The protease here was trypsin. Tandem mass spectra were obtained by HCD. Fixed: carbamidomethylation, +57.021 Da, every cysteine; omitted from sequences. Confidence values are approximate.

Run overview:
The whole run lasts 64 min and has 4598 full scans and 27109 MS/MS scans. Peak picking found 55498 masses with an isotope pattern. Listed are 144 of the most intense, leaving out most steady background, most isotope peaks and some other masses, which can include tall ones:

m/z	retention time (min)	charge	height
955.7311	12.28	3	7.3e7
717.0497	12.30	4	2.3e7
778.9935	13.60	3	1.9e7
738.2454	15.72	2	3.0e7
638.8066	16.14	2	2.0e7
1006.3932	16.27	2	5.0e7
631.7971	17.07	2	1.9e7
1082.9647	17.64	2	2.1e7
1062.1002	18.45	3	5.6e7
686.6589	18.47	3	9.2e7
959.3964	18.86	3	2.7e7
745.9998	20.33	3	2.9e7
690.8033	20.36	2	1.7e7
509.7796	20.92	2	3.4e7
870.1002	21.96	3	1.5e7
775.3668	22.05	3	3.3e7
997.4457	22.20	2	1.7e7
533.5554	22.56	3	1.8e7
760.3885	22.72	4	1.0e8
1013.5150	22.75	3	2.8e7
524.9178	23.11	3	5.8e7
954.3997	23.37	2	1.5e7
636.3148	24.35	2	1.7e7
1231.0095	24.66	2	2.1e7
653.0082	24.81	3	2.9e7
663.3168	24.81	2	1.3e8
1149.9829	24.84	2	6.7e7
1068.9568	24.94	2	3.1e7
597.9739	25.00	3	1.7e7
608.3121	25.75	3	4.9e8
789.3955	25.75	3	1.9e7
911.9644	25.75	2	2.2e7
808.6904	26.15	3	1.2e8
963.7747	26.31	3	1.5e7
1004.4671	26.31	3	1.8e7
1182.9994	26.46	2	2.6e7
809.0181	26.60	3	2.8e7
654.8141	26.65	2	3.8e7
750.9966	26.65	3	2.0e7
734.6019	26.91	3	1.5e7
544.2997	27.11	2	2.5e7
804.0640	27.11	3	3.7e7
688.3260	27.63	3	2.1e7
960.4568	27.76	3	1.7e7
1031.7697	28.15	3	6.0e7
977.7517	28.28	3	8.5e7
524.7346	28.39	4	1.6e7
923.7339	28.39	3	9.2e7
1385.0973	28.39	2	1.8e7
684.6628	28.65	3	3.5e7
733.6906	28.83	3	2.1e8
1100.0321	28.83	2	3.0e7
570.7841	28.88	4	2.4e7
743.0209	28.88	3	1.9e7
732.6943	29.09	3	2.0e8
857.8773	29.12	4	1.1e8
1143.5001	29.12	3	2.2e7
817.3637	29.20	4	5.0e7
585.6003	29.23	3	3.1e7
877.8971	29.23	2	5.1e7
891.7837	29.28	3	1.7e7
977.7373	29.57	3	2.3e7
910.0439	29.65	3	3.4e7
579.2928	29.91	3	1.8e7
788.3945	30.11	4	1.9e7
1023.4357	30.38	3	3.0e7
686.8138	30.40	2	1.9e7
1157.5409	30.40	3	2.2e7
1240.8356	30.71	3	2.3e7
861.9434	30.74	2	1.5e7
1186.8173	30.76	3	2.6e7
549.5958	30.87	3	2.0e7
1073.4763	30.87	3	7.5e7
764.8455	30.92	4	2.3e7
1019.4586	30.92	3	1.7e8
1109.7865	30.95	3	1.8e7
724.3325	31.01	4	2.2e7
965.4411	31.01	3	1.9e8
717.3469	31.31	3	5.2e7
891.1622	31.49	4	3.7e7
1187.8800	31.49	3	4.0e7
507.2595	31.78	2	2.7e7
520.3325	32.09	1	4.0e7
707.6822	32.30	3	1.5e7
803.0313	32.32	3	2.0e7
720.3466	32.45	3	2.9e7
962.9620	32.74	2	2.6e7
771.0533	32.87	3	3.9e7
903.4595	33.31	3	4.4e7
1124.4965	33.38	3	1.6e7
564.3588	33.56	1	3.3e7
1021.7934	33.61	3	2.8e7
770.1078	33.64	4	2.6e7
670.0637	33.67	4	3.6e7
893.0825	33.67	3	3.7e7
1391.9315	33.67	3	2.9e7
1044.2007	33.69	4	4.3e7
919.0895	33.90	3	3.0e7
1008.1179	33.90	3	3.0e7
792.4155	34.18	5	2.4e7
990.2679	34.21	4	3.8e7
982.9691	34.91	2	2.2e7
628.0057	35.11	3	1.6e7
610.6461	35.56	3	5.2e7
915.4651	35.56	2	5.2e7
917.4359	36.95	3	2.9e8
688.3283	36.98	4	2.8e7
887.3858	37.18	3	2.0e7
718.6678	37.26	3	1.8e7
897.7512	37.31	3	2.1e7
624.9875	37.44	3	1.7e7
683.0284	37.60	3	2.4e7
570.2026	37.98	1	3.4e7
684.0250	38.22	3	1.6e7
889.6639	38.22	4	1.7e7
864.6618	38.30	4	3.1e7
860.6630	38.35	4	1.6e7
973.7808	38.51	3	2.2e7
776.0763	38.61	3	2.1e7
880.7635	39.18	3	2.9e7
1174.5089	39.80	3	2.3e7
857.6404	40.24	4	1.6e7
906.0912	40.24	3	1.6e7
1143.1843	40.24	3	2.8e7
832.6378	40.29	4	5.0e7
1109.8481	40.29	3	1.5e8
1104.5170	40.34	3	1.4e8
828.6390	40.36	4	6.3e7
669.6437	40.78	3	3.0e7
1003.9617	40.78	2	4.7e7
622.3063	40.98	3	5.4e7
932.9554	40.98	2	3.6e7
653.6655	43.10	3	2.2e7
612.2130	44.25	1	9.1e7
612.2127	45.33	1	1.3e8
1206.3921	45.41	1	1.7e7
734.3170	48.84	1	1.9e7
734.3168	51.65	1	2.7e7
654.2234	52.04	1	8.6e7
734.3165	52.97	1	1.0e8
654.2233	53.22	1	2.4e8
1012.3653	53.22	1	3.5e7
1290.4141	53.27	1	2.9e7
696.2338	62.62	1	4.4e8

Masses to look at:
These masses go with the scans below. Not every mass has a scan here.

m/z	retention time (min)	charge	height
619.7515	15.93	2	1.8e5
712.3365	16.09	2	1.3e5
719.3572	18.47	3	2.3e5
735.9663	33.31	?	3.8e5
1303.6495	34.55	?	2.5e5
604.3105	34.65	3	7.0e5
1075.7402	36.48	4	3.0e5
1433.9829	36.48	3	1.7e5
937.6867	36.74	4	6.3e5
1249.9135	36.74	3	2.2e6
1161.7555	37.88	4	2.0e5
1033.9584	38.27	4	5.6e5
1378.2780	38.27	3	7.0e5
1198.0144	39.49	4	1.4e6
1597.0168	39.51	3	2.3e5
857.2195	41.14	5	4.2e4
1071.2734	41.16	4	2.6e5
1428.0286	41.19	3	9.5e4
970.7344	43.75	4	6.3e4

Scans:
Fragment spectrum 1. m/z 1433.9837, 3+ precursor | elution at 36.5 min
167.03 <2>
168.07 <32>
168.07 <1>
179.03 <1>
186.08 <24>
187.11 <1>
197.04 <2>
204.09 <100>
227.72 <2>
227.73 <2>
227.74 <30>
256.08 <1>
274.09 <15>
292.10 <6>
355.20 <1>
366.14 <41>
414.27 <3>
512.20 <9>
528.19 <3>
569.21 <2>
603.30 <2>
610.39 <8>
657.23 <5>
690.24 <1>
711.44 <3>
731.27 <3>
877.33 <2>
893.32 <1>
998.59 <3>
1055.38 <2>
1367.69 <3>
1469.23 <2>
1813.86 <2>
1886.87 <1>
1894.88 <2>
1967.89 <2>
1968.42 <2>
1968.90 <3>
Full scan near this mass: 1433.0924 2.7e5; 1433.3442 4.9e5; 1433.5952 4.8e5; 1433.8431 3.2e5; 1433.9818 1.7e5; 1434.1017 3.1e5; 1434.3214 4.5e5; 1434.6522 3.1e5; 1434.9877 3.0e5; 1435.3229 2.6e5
Ion assignments: HexNAc-2H2O oxonium at 168.07 | HexNAc-H2O oxonium at 186.08 | b2 at 187.11 | HexNAc oxonium at 204.09 | b4-H2O at 355.20 | HexHexNAc oxonium at 366.14 | y4 at 414.27 | HexHexNAcFuc oxonium at 512.20 | Hex2HexNAc oxonium at 528.19 | y6 at 610.39 | y7 at 711.44 | y10 at 998.59 | Y1++ at 1367.69 | Y2++ at 1469.23
Top candidate: SVSVAAGDSATLNCTVSSLTPVGPIK carrying about 1769 Da of N-glycan of unsettled composition
Estimated confidence: high, 90%

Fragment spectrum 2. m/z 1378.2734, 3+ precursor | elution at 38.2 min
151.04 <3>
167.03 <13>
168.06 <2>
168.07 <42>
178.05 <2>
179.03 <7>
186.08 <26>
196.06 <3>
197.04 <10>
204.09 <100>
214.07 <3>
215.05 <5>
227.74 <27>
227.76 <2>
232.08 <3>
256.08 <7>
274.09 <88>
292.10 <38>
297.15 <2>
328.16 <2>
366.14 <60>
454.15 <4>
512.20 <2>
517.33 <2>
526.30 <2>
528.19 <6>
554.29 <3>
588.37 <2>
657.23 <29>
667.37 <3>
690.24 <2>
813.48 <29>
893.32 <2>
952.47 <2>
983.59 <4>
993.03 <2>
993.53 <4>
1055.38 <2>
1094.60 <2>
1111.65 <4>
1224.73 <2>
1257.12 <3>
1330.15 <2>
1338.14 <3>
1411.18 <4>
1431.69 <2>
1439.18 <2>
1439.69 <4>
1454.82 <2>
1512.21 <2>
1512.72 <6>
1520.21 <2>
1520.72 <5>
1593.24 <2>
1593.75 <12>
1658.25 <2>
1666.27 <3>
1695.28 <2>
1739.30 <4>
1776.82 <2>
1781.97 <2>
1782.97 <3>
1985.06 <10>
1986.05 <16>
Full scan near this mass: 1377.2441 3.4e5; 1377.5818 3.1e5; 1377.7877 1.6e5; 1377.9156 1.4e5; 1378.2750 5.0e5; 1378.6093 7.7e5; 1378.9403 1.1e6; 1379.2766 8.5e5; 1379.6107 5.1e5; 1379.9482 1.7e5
Ion assignments: HexNAc-2H2O oxonium at 168.07 | HexNAc-H2O oxonium at 186.08 | HexNAc oxonium at 204.09 | NeuAc-H2O oxonium at 274.09 | NeuAc oxonium at 292.10 | PGAA internal at 297.15 | b3 at 328.16 | HexHexNAc oxonium at 366.14 | HexHexNAcFuc oxonium at 512.20 | y5 at 517.33 | Hex2HexNAc oxonium at 528.19 | y6 at 588.37 | HexHexNAcNeuAc oxonium at 657.23 | y9 at 813.48 | b9-NH3 at 952.47 | y11 at 983.59 | Y1++ at 993.03 | Y1++ 13C at 993.53 | y12 at 1111.65 | y13 at 1224.73 | y15 at 1454.82 | Y0 at 1781.97 | Y0 13C at 1782.97 | Y1 at 1985.06 | Y1 13C at 1986.05
Top candidate: NN[Glycan:HexNAc4Hex5Fuc1NeuAc2]VTEIQGIPGAASGLIK
Estimated confidence: high, 90%

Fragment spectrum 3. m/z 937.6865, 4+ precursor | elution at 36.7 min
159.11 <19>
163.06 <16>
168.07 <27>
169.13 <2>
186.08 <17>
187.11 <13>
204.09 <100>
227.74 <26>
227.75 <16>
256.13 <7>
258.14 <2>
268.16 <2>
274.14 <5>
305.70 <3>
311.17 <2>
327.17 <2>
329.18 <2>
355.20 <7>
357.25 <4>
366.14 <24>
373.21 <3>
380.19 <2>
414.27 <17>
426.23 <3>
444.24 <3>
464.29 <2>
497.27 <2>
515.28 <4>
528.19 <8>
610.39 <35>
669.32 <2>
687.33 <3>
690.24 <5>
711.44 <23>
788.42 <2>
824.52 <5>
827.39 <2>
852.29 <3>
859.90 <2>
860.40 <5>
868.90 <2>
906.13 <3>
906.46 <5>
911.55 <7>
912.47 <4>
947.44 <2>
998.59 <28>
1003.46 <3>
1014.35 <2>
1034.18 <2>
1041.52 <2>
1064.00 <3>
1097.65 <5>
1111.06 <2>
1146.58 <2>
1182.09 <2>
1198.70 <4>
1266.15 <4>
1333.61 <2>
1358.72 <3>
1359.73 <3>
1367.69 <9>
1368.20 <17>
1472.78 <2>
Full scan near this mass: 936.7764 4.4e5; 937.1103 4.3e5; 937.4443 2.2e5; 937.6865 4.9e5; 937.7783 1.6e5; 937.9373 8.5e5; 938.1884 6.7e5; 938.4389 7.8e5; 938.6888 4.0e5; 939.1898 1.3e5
Ion assignments: a2 at 159.11 | HexNAc-2H2O oxonium at 168.07 | HexNAc-H2O oxonium at 186.08 | b2 at 187.11 | HexNAc oxonium at 204.09 | b3-H2O at 256.13 | SVA internal at 258.14 | GPI internal at 268.16 | b3 at 274.14 | y6++ at 305.70 | TLN-H2O internal at 311.17 | TLN internal at 329.18 | b4-H2O at 355.20 | y3 at 357.25 | HexHexNAc oxonium at 366.14 | b4 at 373.21 | y4 at 414.27 | b5-H2O at 426.23 | b5 at 444.24 | PVGPI internal at 464.29 | b6-H2O at 497.27 | b6 at 515.28 | Hex2HexNAc oxonium at 528.19 | y6 at 610.39 | b8-H2O at 669.32 | b8 at 687.33 | y7 at 711.44 | y8 at 824.52 | b10-H2O at 827.39 | y9 at 911.55 | y10 at 998.59 | b12-H2O at 1041.52 | y11 at 1097.65 | y12 at 1198.70 | Y0++ at 1266.15 | b14 at 1333.61 | Y1++ at 1367.69 | Y1++ 13C at 1368.20 | y14 at 1472.78
Top candidate: SVSVAAGDSATLN[Glycan:HexNAc2Hex5]CTVSSLTPVGPIK
Estimated confidence: high, 90%

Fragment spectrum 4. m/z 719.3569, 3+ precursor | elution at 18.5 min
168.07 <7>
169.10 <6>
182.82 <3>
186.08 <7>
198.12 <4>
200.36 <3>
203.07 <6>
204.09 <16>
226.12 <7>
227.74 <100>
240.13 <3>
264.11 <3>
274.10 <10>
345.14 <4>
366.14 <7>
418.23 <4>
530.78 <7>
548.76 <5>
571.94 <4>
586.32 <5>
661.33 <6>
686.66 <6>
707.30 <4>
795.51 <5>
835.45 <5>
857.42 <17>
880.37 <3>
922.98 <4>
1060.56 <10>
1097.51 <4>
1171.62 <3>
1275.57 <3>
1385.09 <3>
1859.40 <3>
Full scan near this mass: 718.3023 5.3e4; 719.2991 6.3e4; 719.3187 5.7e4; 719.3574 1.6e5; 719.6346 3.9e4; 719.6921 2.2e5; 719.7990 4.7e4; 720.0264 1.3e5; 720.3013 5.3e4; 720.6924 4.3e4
Ion assignments: y9++ at 418.23 | y11++ at 530.78 | b11++ at 548.76 | y20+++ at 661.33 | y9 at 835.45 | y19++ at 922.98 | y11 at 1060.56
Top candidate: SSHGSSKPQEAPQSVTATAASK
Estimated confidence: low, 60%

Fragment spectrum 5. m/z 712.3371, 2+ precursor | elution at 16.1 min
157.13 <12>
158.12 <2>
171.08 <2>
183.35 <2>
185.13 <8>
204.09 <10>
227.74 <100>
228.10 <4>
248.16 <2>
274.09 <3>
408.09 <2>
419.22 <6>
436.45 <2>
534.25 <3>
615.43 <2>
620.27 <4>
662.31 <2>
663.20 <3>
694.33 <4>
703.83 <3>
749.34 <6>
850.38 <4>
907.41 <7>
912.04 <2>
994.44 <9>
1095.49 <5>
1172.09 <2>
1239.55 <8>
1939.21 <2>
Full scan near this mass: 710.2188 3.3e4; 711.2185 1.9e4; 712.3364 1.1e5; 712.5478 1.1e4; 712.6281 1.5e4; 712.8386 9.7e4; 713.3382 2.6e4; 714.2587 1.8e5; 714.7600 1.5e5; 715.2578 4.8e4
Ion assignments: a2 at 157.13 | b2 at 185.13 | y2 at 248.16 | y4 at 419.22 | y5 at 534.25 | y13++ at 620.27 | y6 at 662.31 | parent-NH3++ at 703.83 | y7 at 749.34 | y8 at 850.38 | y9 at 907.41 | y10 at 994.44 | y11 at 1095.49 | y13 at 1239.55
Top candidate: ALGSTSGTSQDGNTK
Estimated confidence: very high, 99%

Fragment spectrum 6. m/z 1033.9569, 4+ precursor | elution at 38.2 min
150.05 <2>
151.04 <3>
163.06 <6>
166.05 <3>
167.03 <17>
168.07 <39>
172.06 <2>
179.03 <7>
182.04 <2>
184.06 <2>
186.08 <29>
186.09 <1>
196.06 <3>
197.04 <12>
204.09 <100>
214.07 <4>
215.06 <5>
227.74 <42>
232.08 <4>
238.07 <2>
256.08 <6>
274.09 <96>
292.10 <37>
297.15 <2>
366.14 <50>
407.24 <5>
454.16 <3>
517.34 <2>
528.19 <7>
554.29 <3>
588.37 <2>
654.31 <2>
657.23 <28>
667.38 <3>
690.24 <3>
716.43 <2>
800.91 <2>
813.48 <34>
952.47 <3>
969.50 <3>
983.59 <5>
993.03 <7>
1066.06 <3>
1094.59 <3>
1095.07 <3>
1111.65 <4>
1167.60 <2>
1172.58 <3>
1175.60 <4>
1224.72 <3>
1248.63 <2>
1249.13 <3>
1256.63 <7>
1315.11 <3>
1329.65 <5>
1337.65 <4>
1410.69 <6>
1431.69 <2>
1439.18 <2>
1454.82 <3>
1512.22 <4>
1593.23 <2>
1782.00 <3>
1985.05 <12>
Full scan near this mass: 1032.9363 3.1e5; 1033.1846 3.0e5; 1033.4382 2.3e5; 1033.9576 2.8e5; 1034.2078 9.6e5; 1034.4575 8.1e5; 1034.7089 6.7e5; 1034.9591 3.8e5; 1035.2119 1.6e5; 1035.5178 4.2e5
Ion assignments: HexNAc-2H2O oxonium at 168.07 | HexNAc-H2O oxonium at 186.08 | QG internal at 186.09 | HexNAc oxonium at 204.09 | NeuAc-H2O oxonium at 274.09 | NeuAc oxonium at 292.10 | PGAA internal at 297.15 | HexHexNAc oxonium at 366.14 | y9++ at 407.24 | y5 at 517.34 | Hex2HexNAc oxonium at 528.19 | y6 at 588.37 | b6-NH3 at 654.31 | HexHexNAcNeuAc oxonium at 657.23 | y8 at 716.43 | y9 at 813.48 | b9-NH3 at 952.47 | b9 at 969.50 | y11 at 983.59 | Y1++ at 993.03 | Y1+Fuc++ at 1066.06 | y12 at 1111.65 | Y2+Fuc++ at 1167.60 | Y3++ at 1175.60 | y13 at 1224.72 | b13-NH3 at 1248.63 | Y4++ at 1256.63 | Y5++ at 1337.65 | y15 at 1454.82 | Y1 at 1985.05
Top candidate: NN[Glycan:HexNAc4Hex5Fuc1NeuAc2]VTEIQGIPGAASGLIK
Estimated confidence: high, 90%

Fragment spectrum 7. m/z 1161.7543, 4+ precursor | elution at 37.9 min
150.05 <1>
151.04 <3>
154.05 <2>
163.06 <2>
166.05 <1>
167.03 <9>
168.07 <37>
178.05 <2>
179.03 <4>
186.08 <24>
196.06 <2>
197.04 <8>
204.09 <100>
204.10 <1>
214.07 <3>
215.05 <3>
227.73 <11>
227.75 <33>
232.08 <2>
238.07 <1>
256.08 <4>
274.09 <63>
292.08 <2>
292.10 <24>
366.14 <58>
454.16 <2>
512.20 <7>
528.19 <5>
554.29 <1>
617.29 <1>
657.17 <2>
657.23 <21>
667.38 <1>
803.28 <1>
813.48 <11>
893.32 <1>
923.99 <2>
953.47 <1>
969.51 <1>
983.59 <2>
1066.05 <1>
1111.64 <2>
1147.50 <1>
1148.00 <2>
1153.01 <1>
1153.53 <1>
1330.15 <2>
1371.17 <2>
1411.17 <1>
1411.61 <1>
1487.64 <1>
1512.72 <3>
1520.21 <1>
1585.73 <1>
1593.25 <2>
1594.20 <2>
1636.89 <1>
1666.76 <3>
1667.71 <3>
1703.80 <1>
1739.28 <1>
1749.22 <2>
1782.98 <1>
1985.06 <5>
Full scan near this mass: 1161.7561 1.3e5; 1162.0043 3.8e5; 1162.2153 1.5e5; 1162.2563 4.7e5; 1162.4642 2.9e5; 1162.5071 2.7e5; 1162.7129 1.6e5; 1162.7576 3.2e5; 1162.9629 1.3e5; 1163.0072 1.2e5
Ion assignments: none made
Top candidate: unknown

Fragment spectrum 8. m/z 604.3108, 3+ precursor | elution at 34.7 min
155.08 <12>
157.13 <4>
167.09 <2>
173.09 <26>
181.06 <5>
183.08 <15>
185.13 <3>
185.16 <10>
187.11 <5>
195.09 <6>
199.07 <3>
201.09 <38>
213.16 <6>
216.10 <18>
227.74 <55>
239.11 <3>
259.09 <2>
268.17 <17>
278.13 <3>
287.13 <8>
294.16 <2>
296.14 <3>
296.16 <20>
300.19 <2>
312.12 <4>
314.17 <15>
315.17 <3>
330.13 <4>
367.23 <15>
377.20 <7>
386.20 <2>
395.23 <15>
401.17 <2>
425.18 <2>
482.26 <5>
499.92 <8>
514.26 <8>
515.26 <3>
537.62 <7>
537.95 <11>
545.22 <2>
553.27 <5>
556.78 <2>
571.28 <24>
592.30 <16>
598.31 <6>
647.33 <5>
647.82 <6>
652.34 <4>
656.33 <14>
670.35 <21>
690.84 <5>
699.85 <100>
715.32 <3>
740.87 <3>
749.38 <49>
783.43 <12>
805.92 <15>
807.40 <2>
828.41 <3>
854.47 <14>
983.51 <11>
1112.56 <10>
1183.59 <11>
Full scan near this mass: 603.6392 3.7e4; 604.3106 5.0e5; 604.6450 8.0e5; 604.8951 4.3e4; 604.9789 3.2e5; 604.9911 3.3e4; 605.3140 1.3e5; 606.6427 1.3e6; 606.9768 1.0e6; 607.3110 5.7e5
Ion assignments: AI-CO internal at 157.13 | GH-CO internal at 167.09 | a2 at 173.09 | b2-H2O at 183.08 | AI internal at 185.13 | IV-CO internal at 185.16 | VS internal at 187.11 | GH internal at 195.09 | b2 at 201.09 | IV internal at 213.16 | SQ internal at 216.10 | HT internal at 239.11 | EE internal at 259.09 | SQA internal at 287.13 | VGH internal at 294.16 | b3-H2O at 296.16 | IVS internal at 300.19 | AEE-H2O internal at 312.12 | b3 at 314.17 | VSQ internal at 315.17 | AEE internal at 330.13 | y3 at 377.20 | VSQA internal at 386.20 | b4-H2O at 395.23 | AEEA internal at 401.17 | GHTE internal at 425.18 | b5-H2O at 482.26 | y14+++ at 499.92 | y4 at 514.26 | y15+++ at 537.62 | y15+++ 13C at 537.95 | y5-H2O at 553.27 | y10++ at 556.78 | y5 at 571.28 | y11++ at 592.30 | parent-H2O+++ at 598.31 | y12-H2O++ at 647.33 | y12-NH3++ at 647.82 | y6-H2O at 652.34 | y12++ at 656.33 | y6 at 670.35 | y13-H2O++ at 690.84 | y13++ at 699.85 | y14-NH3++ at 740.87 | y14++ at 749.38 | y7 at 783.43 | y15++ at 805.92 | b8 at 828.41 | y8 at 854.47 | y9 at 983.51 | y10 at 1112.56 | y11 at 1183.59
Top candidate: EAIVSQAEEAIVGHTEK
Estimated confidence: very high, 99%

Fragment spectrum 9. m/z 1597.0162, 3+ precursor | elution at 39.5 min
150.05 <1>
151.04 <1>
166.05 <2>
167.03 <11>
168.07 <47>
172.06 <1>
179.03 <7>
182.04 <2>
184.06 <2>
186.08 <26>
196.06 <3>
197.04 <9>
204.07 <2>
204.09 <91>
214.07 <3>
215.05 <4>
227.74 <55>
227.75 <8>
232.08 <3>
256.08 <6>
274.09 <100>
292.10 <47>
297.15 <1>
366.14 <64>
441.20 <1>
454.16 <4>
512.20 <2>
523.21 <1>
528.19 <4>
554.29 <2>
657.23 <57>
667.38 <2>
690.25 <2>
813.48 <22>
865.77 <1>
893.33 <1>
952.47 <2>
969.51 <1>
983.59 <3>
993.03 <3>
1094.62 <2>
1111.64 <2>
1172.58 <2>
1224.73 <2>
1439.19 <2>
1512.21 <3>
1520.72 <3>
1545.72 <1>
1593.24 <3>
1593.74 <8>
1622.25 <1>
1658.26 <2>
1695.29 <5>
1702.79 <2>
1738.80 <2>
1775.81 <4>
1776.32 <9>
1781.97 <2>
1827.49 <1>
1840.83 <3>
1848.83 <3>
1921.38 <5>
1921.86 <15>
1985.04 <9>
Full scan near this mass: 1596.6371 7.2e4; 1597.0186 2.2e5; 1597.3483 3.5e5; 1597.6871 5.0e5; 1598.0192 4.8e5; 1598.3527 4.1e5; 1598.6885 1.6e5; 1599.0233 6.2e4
Ion assignments: HexNAc-2H2O oxonium at 168.07 | HexNAc-H2O oxonium at 186.08 | HexNAc oxonium at 204.09 | NeuAc-H2O oxonium at 274.09 | NeuAc oxonium at 292.10 | PGAA internal at 297.15 | HexHexNAc oxonium at 366.14 | PGAASG internal at 441.20 | HexHexNAcFuc oxonium at 512.20 | Hex2HexNAc oxonium at 528.19 | HexHexNAcNeuAc oxonium at 657.23 | y9 at 813.48 | b9-NH3 at 952.47 | b9 at 969.51 | y11 at 983.59 | Y1++ at 993.03 | y12-NH3 at 1094.62 | y12 at 1111.64 | y13 at 1224.73 | Y0 at 1781.97 | Y1 at 1985.04
Top candidate: NN[Glycan:HexNAc5Hex6Fuc1NeuAc3]VTEIQGIPGAASGLIK
Estimated confidence: high, 90%

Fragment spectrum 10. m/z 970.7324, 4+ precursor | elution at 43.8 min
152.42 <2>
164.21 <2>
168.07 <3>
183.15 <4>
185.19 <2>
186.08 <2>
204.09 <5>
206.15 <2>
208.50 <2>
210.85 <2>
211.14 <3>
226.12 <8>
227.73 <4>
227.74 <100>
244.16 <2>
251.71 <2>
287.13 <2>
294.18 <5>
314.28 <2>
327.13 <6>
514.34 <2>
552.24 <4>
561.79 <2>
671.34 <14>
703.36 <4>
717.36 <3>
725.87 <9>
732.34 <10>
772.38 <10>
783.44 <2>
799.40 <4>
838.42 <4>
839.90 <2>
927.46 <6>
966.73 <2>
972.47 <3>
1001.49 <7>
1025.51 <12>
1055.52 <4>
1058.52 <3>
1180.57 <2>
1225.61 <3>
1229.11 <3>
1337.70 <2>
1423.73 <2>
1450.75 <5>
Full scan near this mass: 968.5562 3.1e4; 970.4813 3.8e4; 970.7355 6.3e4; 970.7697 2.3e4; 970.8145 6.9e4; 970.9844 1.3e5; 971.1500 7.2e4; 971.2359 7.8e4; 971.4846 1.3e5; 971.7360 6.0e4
Ion assignments: a2 at 183.15 | b2 at 211.14 | PPV internal at 294.18 | PGGD internal at 327.13 | PGGDPQ internal at 552.24 | y7 at 671.34 | y14-NH3++ at 717.36 | y14++ at 725.87 | b6 at 732.34 | y8 at 799.40 | y16++ at 838.42 | y9 at 927.46 | y20++ at 1001.49 | b9 at 1025.51 | y10 at 1055.52 | y21++ at 1058.52 | y23++ at 1180.57 | y12 at 1225.61 | y24++ at 1229.11 | b13 at 1423.73 | y14 at 1450.75
Top candidate: LPENFMPPVPITSPIMNPGGDPQPQGLQQQPSASGPR
Estimated confidence: high, 90%

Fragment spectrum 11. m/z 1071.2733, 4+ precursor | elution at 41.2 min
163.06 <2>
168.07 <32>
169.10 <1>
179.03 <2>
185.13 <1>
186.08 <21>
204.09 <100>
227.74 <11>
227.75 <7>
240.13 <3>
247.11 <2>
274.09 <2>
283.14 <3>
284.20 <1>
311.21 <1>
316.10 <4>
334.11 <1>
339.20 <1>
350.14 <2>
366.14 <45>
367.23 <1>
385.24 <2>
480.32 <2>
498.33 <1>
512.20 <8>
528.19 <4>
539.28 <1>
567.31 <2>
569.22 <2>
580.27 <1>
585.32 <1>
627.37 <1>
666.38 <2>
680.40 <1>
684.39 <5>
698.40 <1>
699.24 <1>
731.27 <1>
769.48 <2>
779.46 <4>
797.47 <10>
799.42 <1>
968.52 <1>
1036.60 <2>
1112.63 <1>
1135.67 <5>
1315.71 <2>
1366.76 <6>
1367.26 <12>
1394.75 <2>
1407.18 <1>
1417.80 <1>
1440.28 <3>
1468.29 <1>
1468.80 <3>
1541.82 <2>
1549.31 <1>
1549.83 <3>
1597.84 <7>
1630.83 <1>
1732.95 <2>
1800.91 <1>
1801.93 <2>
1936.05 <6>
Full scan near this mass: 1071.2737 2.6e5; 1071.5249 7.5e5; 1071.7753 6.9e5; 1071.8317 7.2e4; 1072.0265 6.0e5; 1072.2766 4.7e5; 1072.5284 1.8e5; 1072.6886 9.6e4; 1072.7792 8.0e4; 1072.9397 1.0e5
Ion assignments: HexNAc-2H2O oxonium at 168.07 | PA internal at 169.10 | b2 at 185.13 | HexNAc-H2O oxonium at 186.08 | HexNAc oxonium at 204.09 | PAA internal at 240.13 | PGQ internal at 283.14 | b3 at 284.20 | GIPA internal at 339.20 | HexHexNAc oxonium at 366.14 | b4-H2O at 367.23 | b4 at 385.24 | b5-H2O at 480.32 | b5 at 498.33 | HexHexNAcFuc oxonium at 512.20 | Hex2HexNAc oxonium at 528.19 | PAELQ internal at 539.28 | PGQPAE internal at 580.27 | b6 at 627.37 | b7-H2O at 666.38 | b7 at 684.39 | a8 at 769.48 | b8-H2O at 779.46 | b8 at 797.47 | b11 at 1036.60 | y10 at 1112.63 | b12 at 1135.67 | Y1++ at 1366.76 | Y1++ 13C at 1367.26 | y13 at 1394.75 | b15 at 1417.80 | Y2++ at 1468.29 | Y2++ 13C at 1468.80 | Y3++ at 1549.31 | y17 at 1732.95
Top candidate: ALVTLEGIPAAVPGQPAELQLNVTK plus an N-glycan near 1753 Da; its composition is open
Estimated confidence: high, 90%

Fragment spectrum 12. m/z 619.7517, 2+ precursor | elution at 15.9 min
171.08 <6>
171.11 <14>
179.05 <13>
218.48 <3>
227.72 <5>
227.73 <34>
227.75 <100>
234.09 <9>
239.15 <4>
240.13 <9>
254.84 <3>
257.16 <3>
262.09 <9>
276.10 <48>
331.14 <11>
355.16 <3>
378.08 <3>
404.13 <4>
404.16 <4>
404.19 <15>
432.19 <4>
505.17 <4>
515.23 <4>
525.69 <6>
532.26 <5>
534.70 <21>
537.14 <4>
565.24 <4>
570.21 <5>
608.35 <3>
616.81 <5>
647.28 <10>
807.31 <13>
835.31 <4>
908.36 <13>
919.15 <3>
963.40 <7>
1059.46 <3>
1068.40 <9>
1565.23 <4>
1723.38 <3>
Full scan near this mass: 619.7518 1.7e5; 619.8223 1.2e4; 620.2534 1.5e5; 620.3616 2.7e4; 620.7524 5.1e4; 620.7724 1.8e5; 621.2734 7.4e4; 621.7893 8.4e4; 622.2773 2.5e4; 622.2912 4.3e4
Ion assignments: y7++ at 404.16 | a4 at 404.19 | b4 at 432.19 | y10++ at 570.21 | y7 at 807.31
Top candidate: VCTADEDGESR
Estimated confidence: very low, 35%
Next best: VCATDEDGESR - very low, 25%

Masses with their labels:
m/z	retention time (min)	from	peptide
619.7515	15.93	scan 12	VCTADEDGESR (only a guess)
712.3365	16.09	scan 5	ALGSTSGTSQDGNTK
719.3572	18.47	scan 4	SSHGSSKPQEAPQSVTATAASK (uncertain)
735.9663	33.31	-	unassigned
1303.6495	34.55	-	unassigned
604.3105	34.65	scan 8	EAIVSQAEEAIVGHTEK
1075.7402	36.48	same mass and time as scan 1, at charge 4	SVSVAAGDSATLNCTVSSLTPVGPIK carrying about 1769 Da of N-glycan of unsettled composition
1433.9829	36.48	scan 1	SVSVAAGDSATLNCTVSSLTPVGPIK carrying about 1769 Da of N-glycan of unsettled composition
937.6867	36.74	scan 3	SVSVAAGDSATLN[Glycan:HexNAc2Hex5]CTVSSLTPVGPIK
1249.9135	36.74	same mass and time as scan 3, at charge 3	SVSVAAGDSATLN[Glycan:HexNAc2Hex5]CTVSSLTPVGPIK
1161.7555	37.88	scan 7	unassigned
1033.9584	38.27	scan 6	NN[Glycan:HexNAc4Hex5Fuc1NeuAc2]VTEIQGIPGAASGLIK
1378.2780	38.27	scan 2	NN[Glycan:HexNAc4Hex5Fuc1NeuAc2]VTEIQGIPGAASGLIK
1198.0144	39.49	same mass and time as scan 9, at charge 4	NN[Glycan:HexNAc5Hex6Fuc1NeuAc3]VTEIQGIPGAASGLIK
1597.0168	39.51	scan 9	NN[Glycan:HexNAc5Hex6Fuc1NeuAc3]VTEIQGIPGAASGLIK
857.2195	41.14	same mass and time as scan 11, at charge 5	ALVTLEGIPAAVPGQPAELQLNVTK plus an N-glycan near 1753 Da; its composition is open
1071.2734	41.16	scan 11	ALVTLEGIPAAVPGQPAELQLNVTK with an N-glycan of about 1753 Da, composition not settled
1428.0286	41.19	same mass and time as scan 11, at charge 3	ALVTLEGIPAAVPGQPAELQLNVTK, glycosylated (about 1753 Da of glycan, composition uncertain)
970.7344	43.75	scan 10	LPENFMPPVPITSPIMNPGGDPQPQGLQQQPSASGPR